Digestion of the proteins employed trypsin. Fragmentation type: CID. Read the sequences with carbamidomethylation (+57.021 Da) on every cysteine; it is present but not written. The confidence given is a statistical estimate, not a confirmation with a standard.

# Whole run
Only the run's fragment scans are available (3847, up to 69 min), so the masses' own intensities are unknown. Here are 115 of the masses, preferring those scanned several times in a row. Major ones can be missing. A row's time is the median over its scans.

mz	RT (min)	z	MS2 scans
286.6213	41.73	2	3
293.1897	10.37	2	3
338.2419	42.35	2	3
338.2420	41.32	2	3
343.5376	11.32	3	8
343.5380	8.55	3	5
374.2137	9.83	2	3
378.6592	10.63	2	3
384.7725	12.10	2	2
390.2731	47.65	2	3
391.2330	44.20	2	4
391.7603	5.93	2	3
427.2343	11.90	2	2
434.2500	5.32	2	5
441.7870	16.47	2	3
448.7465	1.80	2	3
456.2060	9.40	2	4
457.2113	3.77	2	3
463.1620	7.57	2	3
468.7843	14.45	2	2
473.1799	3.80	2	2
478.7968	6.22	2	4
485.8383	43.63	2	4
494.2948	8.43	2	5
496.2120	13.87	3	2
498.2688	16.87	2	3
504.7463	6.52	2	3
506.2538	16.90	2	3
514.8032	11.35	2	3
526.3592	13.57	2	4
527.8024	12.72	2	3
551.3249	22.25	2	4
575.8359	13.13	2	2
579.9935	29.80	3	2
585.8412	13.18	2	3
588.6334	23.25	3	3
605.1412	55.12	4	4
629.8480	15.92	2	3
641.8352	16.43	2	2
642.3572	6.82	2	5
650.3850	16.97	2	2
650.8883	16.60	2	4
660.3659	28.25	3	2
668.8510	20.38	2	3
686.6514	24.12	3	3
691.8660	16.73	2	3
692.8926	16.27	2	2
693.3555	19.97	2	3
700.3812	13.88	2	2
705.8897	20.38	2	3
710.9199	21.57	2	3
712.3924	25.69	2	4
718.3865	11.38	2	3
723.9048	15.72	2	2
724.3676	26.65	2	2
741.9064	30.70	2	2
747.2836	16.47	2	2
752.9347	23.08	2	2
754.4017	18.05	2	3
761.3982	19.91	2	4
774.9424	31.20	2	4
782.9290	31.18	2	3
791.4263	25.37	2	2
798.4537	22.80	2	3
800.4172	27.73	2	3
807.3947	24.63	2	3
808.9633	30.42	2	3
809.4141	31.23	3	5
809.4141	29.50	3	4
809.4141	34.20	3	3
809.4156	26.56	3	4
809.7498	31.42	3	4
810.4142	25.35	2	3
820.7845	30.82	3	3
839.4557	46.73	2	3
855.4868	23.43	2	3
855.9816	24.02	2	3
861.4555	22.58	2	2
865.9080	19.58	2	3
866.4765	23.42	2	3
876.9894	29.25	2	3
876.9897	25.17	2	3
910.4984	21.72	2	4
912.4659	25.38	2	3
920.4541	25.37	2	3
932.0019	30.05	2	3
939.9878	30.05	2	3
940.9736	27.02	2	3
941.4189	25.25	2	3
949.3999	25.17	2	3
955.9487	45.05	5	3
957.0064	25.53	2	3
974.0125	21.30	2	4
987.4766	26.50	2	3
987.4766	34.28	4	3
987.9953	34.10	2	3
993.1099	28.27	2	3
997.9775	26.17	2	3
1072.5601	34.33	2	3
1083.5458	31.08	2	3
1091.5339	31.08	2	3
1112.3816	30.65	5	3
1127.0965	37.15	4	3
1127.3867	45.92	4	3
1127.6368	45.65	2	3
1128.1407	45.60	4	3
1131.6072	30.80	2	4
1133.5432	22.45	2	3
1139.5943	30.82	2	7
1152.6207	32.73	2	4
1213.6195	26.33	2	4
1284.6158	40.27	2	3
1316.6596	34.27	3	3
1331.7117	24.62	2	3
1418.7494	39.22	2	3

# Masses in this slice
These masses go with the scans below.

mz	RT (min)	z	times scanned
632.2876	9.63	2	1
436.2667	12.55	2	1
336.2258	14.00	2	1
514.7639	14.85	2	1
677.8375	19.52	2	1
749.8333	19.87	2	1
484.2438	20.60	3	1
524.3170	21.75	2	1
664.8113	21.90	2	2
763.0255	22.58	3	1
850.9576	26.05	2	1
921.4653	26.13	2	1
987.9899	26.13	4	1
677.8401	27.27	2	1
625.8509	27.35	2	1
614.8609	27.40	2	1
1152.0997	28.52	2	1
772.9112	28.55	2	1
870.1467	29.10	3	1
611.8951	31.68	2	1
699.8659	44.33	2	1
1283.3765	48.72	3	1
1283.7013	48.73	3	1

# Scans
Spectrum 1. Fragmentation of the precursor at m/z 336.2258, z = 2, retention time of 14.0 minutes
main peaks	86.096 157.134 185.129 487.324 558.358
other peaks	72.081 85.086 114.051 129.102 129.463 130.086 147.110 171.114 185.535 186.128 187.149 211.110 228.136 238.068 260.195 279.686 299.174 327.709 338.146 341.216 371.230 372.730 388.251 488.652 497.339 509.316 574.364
Top candidate: IAVGALK - high, 99%
Peaks accounted for: 86.10: L/I immonium; 487.32: y5; 558.36: y6; 185.13: b2; 157.13: a2; 388.25: y4; 130.09: y1-NH3; 129.10: y1-H2O; 371.23: y4-NH3; 72.08: V immonium; 260.20: y2; 147.11: y1; 327.71: precursor-NH3^2; 279.69: y6^2; 341.22: b4

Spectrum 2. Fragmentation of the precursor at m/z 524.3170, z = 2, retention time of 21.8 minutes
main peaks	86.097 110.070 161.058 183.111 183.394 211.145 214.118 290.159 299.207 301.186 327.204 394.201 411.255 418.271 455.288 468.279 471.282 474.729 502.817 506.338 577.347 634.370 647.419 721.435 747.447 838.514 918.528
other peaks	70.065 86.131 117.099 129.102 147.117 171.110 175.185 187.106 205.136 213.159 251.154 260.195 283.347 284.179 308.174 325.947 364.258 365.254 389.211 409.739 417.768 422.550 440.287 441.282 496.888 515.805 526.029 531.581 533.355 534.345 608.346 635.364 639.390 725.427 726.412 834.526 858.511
Top candidate: (+43.01)-GLILHGLPGK - fairly high, 85%; another sequence or form - very low, 15%
Peaks accounted for: 86.10: L/I immonium; 301.19: y3; 327.20: b3; 214.12: b2; 721.44: y7; 747.45: b7; 577.35: b5; 299.21: a3; 211.15: internal LP; 634.37: b6; 110.07: H immonium; 515.81: precursor-NH3^2; 70.07: P immonium; 417.77: y8^2; 608.35: y6; 129.10: y1-H2O; 187.11: y2-NH3; 308.17: internal LHG; 440.29: b4; 834.53: y8

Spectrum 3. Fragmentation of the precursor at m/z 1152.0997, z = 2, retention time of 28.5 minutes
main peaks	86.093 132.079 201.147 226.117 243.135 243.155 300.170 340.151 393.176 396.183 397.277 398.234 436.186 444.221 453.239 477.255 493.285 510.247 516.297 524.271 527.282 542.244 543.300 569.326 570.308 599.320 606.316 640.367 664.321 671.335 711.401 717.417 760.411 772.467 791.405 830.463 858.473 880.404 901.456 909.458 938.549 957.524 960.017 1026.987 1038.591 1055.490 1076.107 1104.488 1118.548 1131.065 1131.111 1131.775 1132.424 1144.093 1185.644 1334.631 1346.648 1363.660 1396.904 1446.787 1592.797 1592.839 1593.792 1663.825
Top candidate: VLGQEIAFVDIDN(+0.98)GIIQQAMK - low, 55%; VLGQEIAFVDIDNGIIQ(+0.98)QAMK - very low, 25%; another sequence or form - very low, 20%
Peaks accounted for, taking the likeliest candidate: 711.40: b7; 1118.55: y10; 1663.83: y15; 1346.65: y12; 957.52: b9; 527.28: b5; 477.26: y4; 1185.64: b11; 640.37: b6; 398.23: b4; 510.25: b5-NH3; 858.47: b8; 1592.80: y14

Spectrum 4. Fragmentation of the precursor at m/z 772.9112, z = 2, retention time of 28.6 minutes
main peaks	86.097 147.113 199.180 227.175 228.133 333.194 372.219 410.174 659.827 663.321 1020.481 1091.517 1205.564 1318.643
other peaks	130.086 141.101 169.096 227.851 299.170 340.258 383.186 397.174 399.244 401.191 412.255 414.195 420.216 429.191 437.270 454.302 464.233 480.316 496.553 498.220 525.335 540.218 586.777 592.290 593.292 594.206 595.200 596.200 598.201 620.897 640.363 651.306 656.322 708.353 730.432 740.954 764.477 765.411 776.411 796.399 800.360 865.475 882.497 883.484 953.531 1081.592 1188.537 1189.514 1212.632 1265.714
Top candidate: LIINADELAQMWK - high, 99%
Peaks accounted for: 227.18: b2; 86.10: L/I immonium; 199.18: a2; 147.11: y1; 1205.56: y10; 228.13: internal IN; 659.83: y11^2; 1318.64: y11; 1020.48: y8; 663.32: y5; 1091.52: y9; 333.19: y2; 651.31: y11-NH3^2; 454.30: b4; 776.41: y6; 525.34: b5; 340.26: b3; 299.17: internal INA; 464.23: y3; 412.26: internal IINA; 414.20: internal INAD; 130.09: y1-NH3; 592.29: y4; 1081.59: b10; 1188.54: y10-NH3; 1212.63: b11; 640.36: b6; 953.53: b9; 865.48: b8-NH3; 882.50: b8

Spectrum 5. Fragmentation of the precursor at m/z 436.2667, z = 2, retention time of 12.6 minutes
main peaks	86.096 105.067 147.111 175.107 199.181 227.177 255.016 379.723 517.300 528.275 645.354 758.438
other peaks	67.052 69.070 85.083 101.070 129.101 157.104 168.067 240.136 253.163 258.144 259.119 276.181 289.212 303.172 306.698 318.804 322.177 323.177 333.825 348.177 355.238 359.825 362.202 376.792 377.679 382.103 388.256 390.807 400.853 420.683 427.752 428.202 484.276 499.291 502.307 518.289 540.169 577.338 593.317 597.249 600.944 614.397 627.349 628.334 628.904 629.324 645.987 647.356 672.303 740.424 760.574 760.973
Top candidate: ILQELQK - fairly high, 95%
Peaks accounted for: 86.10: L/I immonium; 199.18: a2; 645.35: y5; 758.44: y6; 227.18: b2; 147.11: y1; 517.30: y4; 379.72: y6^2; 258.14: y2-NH3; 388.26: y3; 129.10: y1-H2O; 323.18: y5^2; 628.33: y5-NH3; 484.28: b4; 427.75: precursor-NH3^2; 355.24: b3; 627.35: y5-H2O; 101.07: Q immonium; 499.29: y4-H2O; 740.42: y6-H2O

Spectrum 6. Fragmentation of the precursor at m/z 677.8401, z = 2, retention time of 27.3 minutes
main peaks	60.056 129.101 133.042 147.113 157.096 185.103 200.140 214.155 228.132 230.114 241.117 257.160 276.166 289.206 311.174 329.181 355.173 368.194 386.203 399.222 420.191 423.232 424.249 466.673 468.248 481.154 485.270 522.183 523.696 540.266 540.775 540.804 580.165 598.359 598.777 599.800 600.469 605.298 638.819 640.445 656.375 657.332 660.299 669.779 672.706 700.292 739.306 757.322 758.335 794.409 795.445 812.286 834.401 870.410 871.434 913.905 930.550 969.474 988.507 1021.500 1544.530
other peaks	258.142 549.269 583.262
Top candidate: (+43.01)-ITQVISSCFTR - fairly high, 90%
Peaks accounted for: 230.11: internal TQ; 157.10: b1; 129.10: a1; 870.41: y7; 386.20: b3; 485.27: b4; 757.32: y6; 969.47: y8; 368.19: b3-H2O; 599.80: y10^2; 540.27: y9-H2O^2; 133.04: C(cam) immonium; 423.23: y3; 739.31: y6-H2O; 329.18: internal TQV; 200.14: internal QV-CO; 228.13: internal QV; 468.25: b4-NH3; 598.36: b5; 276.17: y2; 549.27: y9^2; 583.26: y4; 258.14: b2

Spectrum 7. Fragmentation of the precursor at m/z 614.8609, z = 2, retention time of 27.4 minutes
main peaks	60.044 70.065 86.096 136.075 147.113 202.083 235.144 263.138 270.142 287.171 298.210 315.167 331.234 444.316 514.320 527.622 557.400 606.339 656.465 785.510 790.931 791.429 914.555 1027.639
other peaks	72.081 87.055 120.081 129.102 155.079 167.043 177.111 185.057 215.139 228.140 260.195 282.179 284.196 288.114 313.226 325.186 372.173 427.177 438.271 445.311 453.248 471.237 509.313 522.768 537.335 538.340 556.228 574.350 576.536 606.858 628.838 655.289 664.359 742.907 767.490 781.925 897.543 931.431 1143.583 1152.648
Top candidate: SNIEEVLLALK - high, 99%
Peaks accounted for: 202.08: b2; 914.56: y8; 785.51: y7; 315.17: b3; 444.32: y4; 331.23: y3; 1027.64: y9; 656.47: y6; 60.04: a1; 86.10: L/I immonium; 298.21: internal LLA; 514.32: y9^2; 557.40: y5; 147.11: y1; 287.17: a3; 606.34: precursor-NH3^2; 185.06: b2-NH3; 427.18: b4-NH3; 655.29: b6-NH3; 72.08: V immonium; 260.20: y2; 129.10: y1-H2O; 556.23: b5-NH3; 372.17: internal IEE; 87.06: N immonium; 767.49: y7-H2O

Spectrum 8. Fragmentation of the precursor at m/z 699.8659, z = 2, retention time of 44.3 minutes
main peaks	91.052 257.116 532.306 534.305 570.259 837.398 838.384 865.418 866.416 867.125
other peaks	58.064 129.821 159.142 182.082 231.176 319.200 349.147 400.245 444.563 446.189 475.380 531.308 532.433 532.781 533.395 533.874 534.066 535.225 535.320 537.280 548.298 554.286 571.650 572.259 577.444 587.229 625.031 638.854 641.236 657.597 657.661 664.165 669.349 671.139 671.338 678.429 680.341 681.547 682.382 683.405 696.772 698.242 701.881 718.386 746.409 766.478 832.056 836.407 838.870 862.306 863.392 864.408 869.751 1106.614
Top candidate: no peptide assigned

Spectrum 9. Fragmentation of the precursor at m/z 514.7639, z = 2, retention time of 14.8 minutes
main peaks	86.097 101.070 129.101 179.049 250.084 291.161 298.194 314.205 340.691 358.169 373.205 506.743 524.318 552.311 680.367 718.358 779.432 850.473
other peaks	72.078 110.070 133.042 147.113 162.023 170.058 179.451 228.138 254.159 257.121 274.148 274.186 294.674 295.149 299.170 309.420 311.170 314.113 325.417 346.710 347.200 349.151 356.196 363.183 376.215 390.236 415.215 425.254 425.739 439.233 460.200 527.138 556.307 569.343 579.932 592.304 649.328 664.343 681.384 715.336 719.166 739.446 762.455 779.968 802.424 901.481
Top candidate: NPVLQQVAC - fairly high, 95%
Peaks accounted for: 179.05: y1; 250.08: y2; 86.10: L/I immonium; 850.47: b8; 524.32: a5; 552.31: b5; 680.37: b6; 779.43: b7; 101.07: Q immonium; 718.36: y6; 311.17: b3; 133.04: C(cam) immonium; 299.17: internal QVA; 72.08: V immonium; 349.15: y3; 257.12: internal QQ

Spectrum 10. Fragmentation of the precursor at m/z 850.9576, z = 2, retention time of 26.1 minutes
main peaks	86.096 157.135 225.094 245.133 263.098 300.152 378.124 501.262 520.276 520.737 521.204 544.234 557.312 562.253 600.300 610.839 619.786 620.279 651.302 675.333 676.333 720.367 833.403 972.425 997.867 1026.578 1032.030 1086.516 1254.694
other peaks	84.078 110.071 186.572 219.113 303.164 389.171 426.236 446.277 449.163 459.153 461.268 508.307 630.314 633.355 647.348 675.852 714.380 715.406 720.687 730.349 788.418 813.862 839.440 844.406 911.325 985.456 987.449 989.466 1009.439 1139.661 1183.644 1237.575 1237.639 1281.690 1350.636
Top candidate: IADFDLPTITIPEQK - fairly high, 90%
Peaks accounted for: 86.10: L/I immonium; 1026.58: y9; 501.26: y4; 300.15: b3; 562.25: b5; 157.14: a2; 1254.69: y11; 675.33: b6; 544.23: b5-H2O; 1139.66: y10; 449.16: internal ADFD; 715.41: y6

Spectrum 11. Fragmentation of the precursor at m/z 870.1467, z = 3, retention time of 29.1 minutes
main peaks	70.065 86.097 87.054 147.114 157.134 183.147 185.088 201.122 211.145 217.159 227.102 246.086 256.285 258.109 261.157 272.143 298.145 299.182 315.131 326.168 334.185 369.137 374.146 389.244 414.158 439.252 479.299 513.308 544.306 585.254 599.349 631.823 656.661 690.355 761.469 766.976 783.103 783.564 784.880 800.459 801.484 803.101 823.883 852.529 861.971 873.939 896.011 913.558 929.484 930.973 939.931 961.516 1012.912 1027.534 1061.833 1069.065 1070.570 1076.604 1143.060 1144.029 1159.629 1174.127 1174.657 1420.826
Top candidate: no confident match

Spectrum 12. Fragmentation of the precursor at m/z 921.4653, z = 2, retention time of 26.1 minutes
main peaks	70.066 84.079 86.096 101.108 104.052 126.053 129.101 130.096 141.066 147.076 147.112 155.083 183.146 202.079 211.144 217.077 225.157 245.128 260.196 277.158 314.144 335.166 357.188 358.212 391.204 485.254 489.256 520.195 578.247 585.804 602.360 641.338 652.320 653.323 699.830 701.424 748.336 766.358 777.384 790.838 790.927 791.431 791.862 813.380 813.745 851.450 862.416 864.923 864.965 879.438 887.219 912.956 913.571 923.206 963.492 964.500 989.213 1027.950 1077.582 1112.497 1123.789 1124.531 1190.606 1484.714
Top candidate: LPFMYNISSACNIALK - high, 99%
Peaks accounted for: 864.92: y15^2; 70.07: P immonium; 358.21: b3; 86.10: L/I immonium; 211.14: b2; 862.42: b7-NH3; 879.44: b7; 963.49: y9; 1124.53: b10; 101.11: K immonium; 489.26: b4; 748.34: b6-H2O; 147.11: y1; 104.05: M immonium; 1190.61: y11; 129.10: y1-H2O; 1484.71: y13; 851.45: a7; 652.32: b5; 260.20: y2; 183.15: a2; 912.96: precursor-NH3^2; 766.36: b6

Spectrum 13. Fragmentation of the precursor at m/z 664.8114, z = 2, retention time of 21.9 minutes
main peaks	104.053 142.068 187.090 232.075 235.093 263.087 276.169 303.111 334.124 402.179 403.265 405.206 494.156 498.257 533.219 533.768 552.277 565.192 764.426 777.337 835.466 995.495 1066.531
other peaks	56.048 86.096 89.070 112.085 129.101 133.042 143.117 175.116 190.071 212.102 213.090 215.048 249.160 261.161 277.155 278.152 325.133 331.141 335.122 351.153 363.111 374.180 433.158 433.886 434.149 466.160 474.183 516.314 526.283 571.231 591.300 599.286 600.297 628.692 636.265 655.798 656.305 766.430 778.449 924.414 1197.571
Top candidate: MMACAVIFETR - high, 99%
Peaks accounted for: 235.09: a2; 263.09: b2; 1066.53: y9; 764.43: y6; 552.28: y4; 835.47: y7; 334.12: b3; 995.50: y8; 104.05: M immonium; 276.17: y2; 565.19: b5; 232.08: internal AC; 303.11: internal ACA; 777.34: b7; 498.26: y8^2; 533.77: y9^2; 405.21: y3; 494.16: b4; 402.18: internal ACAV; 133.04: C(cam) immonium; 599.29: y10^2; 1197.57: y10; 175.12: y1; 434.15: internal MACA; 656.31: precursor-NH3^2; 112.09: R-NH3 immonium; 655.80: precursor-H2O^2; 924.41: b8; 86.10: L/I immonium; 466.16: a4; 331.14: internal CAV; 261.16: internal IF

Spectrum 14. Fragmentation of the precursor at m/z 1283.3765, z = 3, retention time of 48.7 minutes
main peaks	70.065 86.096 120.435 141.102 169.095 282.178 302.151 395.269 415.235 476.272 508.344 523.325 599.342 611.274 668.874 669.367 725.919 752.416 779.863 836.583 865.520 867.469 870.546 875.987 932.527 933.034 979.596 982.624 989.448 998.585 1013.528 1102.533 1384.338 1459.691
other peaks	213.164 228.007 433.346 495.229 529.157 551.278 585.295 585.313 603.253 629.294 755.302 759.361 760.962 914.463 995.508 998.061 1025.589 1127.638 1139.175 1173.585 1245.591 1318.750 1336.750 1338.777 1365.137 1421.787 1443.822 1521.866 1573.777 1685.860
Top candidate: VILGTDDLWPLLLAFTIIPAILQSAALPFCPESPR - fairly high, 90%
Peaks accounted for: 989.45: y8; 86.10: L/I immonium; 1102.53: y9; 70.07: P immonium; 1013.53: b9; 523.33: internal PAILQ; 1459.69: y13; 599.34: b6; 282.18: internal IPA; 213.16: b2; 1173.59: y10; 1685.86: y15; 585.30: y5; 995.51: b9-H2O; 1336.75: b12; 1318.75: b12-H2O; 495.23: y8^2

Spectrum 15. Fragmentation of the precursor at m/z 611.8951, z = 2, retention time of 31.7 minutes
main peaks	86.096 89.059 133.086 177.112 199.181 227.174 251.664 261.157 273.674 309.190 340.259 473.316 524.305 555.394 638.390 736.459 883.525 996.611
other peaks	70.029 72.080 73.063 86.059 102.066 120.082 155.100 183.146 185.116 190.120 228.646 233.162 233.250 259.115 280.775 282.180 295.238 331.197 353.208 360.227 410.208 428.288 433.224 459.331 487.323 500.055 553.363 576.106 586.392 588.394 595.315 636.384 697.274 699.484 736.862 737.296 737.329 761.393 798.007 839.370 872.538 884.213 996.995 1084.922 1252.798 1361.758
Top candidate: ILLFVITLYK - fairly high, 95%
Peaks accounted for: 227.17: b2; 199.18: a2; 86.10: L/I immonium; 996.61: y8; 340.26: b3; 261.16: internal LF; 883.53: y7; 736.46: y6; 524.31: y4; 586.39: b5; 459.33: a4; 120.08: F immonium; 233.16: internal LF-CO; 72.08: V immonium; 699.48: b6; 487.32: b4; 360.23: internal LFV

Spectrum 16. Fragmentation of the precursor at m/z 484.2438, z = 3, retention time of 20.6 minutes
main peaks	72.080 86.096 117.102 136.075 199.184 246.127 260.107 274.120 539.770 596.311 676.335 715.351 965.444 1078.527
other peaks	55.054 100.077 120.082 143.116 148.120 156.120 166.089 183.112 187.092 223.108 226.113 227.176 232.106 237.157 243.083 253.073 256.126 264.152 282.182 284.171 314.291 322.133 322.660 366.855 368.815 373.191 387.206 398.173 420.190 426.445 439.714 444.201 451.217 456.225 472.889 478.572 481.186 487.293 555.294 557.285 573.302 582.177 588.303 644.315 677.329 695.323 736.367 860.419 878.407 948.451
Top candidate: VCLLSYASLCHK - high, 99%
Peaks accounted for: 72.08: V immonium; 676.34: y11^2; 136.08: Y immonium; 596.31: y10^2; 260.11: b2; 86.10: L/I immonium; 715.35: y6; 965.44: y8; 246.13: internal CL-CO; 274.12: internal CL; 539.77: y9^2; 1078.53: y9; 227.18: internal LL; 444.20: y3; 644.32: y5; 387.21: internal CLL; 284.17: y2; 322.66: y5^2; 439.71: y7^2; 878.41: y7; 557.29: y4; 373.19: b3; 736.37: b6; 573.30: b5; 860.42: y7-H2O; 478.57: precursor-NH3^3; 451.22: y11^3; 555.29: b5-H2O

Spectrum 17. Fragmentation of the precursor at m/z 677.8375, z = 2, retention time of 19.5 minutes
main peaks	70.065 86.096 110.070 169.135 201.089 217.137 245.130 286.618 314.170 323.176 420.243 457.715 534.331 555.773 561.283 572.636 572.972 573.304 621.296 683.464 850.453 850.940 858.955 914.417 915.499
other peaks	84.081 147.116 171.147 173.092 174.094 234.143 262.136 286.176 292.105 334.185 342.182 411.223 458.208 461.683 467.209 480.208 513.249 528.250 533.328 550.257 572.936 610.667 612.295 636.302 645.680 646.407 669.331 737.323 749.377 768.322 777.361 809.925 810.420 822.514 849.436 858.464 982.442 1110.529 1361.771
Top candidate: LMPVHTDADIDK - high, 99%
Peaks accounted for: 555.77: y10^2; 86.10: L/I immonium; 217.14: a2; 245.13: b2; 914.42: y8; 457.72: y8^2; 70.07: P immonium; 561.28: y5; 110.07: H immonium; 621.30: y11^2; 262.14: y2; 334.19: internal PVH; 777.36: y7; 550.26: internal PVHTD; 1110.53: y10; 342.18: b3; 84.08: K-NH3 immonium; 669.33: precursor-NH3^2; 612.30: y11-H2O^2

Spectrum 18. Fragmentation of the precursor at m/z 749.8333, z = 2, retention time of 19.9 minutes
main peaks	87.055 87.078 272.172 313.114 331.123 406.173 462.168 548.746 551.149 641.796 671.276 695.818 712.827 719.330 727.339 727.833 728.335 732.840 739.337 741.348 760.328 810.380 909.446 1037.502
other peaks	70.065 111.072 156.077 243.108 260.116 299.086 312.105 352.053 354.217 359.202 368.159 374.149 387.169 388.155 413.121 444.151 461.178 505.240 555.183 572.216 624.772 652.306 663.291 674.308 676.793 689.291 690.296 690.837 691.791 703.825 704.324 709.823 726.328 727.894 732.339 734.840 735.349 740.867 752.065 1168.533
Top candidate: ESNMQVASFVYSH - high, 99%
Peaks accounted for: 909.45: y8; 810.38: y7; 87.06: N immonium; 406.17: y3; 331.12: b3; 462.17: b4; 671.28: b6-H2O; 1037.50: y9; 739.34: y6; 641.80: y11^2; 313.11: b3-H2O; 760.33: b7; 156.08: y1; 374.15: internal NMQ; 676.79: y12-NH3^2; 652.31: y5; 572.22: b5-H2O; 243.11: y2; 461.18: internal SNMQ; 388.16: y3-H2O; 1168.53: y10; 505.24: y4; 444.15: b4-H2O; 689.29: b6

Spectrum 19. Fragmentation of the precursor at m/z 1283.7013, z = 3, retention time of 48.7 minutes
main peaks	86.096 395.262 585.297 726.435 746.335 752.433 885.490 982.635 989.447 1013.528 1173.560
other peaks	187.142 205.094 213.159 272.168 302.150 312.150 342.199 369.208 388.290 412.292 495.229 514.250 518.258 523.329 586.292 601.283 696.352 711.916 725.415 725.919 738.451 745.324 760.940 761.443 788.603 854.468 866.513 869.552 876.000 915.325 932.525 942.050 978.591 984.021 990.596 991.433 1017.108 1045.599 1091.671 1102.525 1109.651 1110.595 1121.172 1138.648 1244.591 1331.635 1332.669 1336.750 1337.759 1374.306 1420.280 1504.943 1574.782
Top candidate: VILGTDDLWPLLLAFTIIPAILQSAALPFCPESPR selected as M+1 - medium, 80%; VILGTDDLWPLLLAFTIIPAILQ(+0.98)SAALPFCPESPR - very low, 5%; another sequence or form - very low, 15%
Peaks accounted for, taking the likeliest candidate: 989.45: y8; 1013.53: b9; 585.30: y5; 395.26: internal IIPA; 86.10: L/I immonium; 1173.56: y10; 1337.76: b12 isotope; 495.23: y8^2; 1102.53: y9; 984.02: y18^2; 272.17: y2; 1336.75: b12; 745.32: y6; 1331.64: y12; 1244.59: y11; 213.16: b2; 696.35: b7-H2O; 1110.60: b10

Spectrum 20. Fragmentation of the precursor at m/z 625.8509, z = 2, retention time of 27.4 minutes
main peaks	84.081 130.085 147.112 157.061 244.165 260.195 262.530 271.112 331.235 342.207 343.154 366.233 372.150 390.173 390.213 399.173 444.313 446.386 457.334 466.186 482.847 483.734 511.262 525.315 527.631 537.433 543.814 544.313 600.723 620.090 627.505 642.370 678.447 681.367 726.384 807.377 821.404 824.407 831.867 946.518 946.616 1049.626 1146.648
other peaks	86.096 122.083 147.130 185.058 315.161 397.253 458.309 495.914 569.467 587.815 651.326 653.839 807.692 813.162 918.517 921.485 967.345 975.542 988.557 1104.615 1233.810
Relative to scan 7, this peptide measures about 21.98 Da heavier. Shared peaks include scan 7's b3, y1, y2, y3 and y4. Moved by the same mass, divided by the ion's charge: scan 7's y9 to 1049.63, y9^2 to 525.32.
Top candidate: SNIEEVLLALK with a sodium ion in place of a proton (+21.982 Da) (unlocalised) - fairly high, 90%
Peaks accounted for: 147.11: y1; 331.24: y3; 130.09: y1-NH3; 84.08: K-NH3 immonium; 466.19: b4; 1049.63: y9; 807.38: b7; 260.20: y2; 525.32: y9^2; 444.31: y4; 1146.65: y10-NH3; 185.06: b2-NH3; 918.52: y8-H2O; 315.16: b3; 86.10: L/I immonium

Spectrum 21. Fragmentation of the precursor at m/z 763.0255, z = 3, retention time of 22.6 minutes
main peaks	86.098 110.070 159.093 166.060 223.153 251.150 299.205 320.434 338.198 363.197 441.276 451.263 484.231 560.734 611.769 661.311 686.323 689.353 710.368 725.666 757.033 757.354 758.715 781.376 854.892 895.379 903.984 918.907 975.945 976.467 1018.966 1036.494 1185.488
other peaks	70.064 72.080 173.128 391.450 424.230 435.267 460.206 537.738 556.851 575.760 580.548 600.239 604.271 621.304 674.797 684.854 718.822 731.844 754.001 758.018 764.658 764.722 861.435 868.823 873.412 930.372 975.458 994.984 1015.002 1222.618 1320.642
Top candidate: IHSIEAAEYNGIWPTSSFSR plus a sodium ion in place of a proton (+21.982 Da), site not determined - low, 40%; another sequence or form - low, 60%
Peaks accounted for: 251.15: b2; 1018.97: y18^2; 757.35: precursor-NH3^3; 918.91: y16^2; 86.10: L/I immonium; 484.23: y8^2; 110.07: H immonium; 757.03: precursor-H2O^3; 451.26: b4; 781.38: y7; 159.09: W immonium; 223.15: a2; 575.76: b10^2; 873.41: b8; 1320.64: b12; 70.06: P immonium; 604.27: b11^2; 975.46: y17^2

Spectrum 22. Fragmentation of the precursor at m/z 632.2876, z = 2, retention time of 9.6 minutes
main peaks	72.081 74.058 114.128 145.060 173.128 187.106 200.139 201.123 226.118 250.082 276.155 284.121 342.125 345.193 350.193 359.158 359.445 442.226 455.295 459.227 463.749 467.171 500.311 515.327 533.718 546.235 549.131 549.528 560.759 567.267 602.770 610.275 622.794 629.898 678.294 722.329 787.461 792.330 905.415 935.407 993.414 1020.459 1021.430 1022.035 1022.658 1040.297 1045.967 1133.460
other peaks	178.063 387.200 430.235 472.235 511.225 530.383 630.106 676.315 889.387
Top candidate: (+43.01)-TVDLNNCQEK - fairly high, 90%
Peaks accounted for: 72.08: V immonium; 792.33: y6; 145.06: b1; 226.12: b2-H2O; 359.16: b3; 276.16: y2; 546.24: y4-H2O; 905.42: y7; 1020.46: y8; 442.23: internal VDLN; 678.29: y5; 472.24: b4

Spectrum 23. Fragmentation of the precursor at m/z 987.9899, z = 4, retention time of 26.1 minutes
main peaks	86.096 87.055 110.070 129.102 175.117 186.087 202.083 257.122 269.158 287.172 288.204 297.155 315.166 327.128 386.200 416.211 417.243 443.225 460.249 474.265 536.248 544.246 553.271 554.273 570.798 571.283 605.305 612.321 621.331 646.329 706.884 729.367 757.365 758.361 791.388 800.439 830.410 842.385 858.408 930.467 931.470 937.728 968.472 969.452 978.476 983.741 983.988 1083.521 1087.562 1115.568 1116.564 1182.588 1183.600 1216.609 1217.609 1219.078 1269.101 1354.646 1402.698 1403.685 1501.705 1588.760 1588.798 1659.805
Top candidate: unassigned

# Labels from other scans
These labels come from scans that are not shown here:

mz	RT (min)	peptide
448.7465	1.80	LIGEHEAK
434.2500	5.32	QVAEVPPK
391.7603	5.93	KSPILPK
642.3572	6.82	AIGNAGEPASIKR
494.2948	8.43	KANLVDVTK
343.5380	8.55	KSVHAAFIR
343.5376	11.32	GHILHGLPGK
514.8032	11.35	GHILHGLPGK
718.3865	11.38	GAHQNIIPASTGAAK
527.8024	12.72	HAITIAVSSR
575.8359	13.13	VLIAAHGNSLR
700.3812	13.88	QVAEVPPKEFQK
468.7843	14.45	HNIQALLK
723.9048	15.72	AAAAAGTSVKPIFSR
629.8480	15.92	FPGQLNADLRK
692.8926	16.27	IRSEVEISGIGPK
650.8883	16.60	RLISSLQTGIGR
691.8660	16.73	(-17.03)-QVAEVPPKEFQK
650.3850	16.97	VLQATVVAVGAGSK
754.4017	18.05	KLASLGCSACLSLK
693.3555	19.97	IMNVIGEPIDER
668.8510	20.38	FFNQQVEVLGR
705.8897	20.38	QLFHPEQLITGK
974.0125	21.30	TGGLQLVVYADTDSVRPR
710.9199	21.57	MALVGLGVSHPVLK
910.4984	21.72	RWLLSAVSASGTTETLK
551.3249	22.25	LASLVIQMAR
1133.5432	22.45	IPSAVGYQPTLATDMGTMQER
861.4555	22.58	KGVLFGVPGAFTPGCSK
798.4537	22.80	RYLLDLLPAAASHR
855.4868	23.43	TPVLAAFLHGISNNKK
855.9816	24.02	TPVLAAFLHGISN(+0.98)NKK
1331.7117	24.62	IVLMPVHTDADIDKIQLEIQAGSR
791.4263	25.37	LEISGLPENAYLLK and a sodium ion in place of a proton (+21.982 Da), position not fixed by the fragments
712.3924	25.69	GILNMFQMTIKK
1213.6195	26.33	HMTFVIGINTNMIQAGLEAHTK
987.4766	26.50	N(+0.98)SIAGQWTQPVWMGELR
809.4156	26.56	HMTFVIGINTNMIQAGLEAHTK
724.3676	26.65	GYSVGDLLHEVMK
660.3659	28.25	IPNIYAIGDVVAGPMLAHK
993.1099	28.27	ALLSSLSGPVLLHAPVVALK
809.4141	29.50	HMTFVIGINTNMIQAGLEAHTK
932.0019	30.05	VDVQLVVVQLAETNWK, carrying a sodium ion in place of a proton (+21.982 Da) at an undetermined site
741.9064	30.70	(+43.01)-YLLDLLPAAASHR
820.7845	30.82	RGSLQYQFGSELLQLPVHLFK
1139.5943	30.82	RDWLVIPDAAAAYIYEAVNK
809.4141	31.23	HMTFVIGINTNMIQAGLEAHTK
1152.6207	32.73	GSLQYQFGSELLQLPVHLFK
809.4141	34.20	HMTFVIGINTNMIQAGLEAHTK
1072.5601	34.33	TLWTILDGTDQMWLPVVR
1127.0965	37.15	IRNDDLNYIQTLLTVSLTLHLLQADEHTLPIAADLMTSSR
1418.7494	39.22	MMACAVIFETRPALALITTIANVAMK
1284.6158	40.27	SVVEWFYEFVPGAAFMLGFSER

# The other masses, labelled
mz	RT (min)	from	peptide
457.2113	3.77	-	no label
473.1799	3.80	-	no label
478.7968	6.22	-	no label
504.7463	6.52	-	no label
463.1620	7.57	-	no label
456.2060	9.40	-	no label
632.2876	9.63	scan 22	(+43.01)-TVDLNNCQEK
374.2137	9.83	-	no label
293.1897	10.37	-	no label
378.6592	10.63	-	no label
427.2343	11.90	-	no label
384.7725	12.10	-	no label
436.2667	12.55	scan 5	ILQELQK
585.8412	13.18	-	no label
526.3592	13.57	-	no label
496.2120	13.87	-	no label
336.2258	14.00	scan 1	IAVGALK
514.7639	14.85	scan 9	NPVLQQVAC
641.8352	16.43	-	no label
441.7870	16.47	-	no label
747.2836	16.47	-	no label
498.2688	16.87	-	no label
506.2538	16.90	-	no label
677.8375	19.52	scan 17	LMPVHTDADIDK
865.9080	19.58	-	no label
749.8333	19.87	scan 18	ESNMQVASFVYSH
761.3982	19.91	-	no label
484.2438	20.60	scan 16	VCLLSYASLCHK
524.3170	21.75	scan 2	(+43.01)-GLILHGLPGK
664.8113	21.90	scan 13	MMACAVIFETR
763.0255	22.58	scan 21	IHSIEAAEYNGIWPTSSFSR + a sodium ion in place of a proton (+21.982 Da) (site open) (only a guess)
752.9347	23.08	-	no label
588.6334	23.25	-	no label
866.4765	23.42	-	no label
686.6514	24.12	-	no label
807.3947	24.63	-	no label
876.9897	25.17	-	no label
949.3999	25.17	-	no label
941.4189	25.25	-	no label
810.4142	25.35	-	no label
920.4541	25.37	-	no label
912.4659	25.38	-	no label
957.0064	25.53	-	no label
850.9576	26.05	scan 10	IADFDLPTITIPEQK
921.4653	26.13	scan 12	LPFMYNISSACNIALK
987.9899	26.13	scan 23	no label
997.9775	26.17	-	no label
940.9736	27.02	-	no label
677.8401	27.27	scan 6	(+43.01)-ITQVISSCFTR
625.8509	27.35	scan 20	SNIEEVLLALK + a sodium ion in place of a proton (+21.982 Da) (site open)
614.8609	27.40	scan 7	SNIEEVLLALK
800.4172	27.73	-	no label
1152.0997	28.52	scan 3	VLGQEIAFVDIDN(+0.98)GIIQQAMK (uncertain)
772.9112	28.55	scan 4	LIINADELAQMWK
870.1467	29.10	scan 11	no label
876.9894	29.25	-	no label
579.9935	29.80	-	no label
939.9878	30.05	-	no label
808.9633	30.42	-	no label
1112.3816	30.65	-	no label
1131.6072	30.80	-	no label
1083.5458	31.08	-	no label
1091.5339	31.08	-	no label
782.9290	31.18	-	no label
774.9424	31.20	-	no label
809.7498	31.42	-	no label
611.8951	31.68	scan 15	ILLFVITLYK
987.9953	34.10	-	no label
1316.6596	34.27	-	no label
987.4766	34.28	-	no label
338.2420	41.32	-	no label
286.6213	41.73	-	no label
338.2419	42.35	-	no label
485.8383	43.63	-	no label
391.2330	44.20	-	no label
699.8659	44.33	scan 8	no label
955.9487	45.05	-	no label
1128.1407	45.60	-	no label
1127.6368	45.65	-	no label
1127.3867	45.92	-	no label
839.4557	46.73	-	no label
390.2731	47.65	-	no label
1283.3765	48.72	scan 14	VILGTDDLWPLLLAFTIIPAILQSAALPFCPESPR
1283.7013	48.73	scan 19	VILGTDDLWPLLLAFTIIPAILQSAALPFCPESPR selected as M+1 (uncertain)
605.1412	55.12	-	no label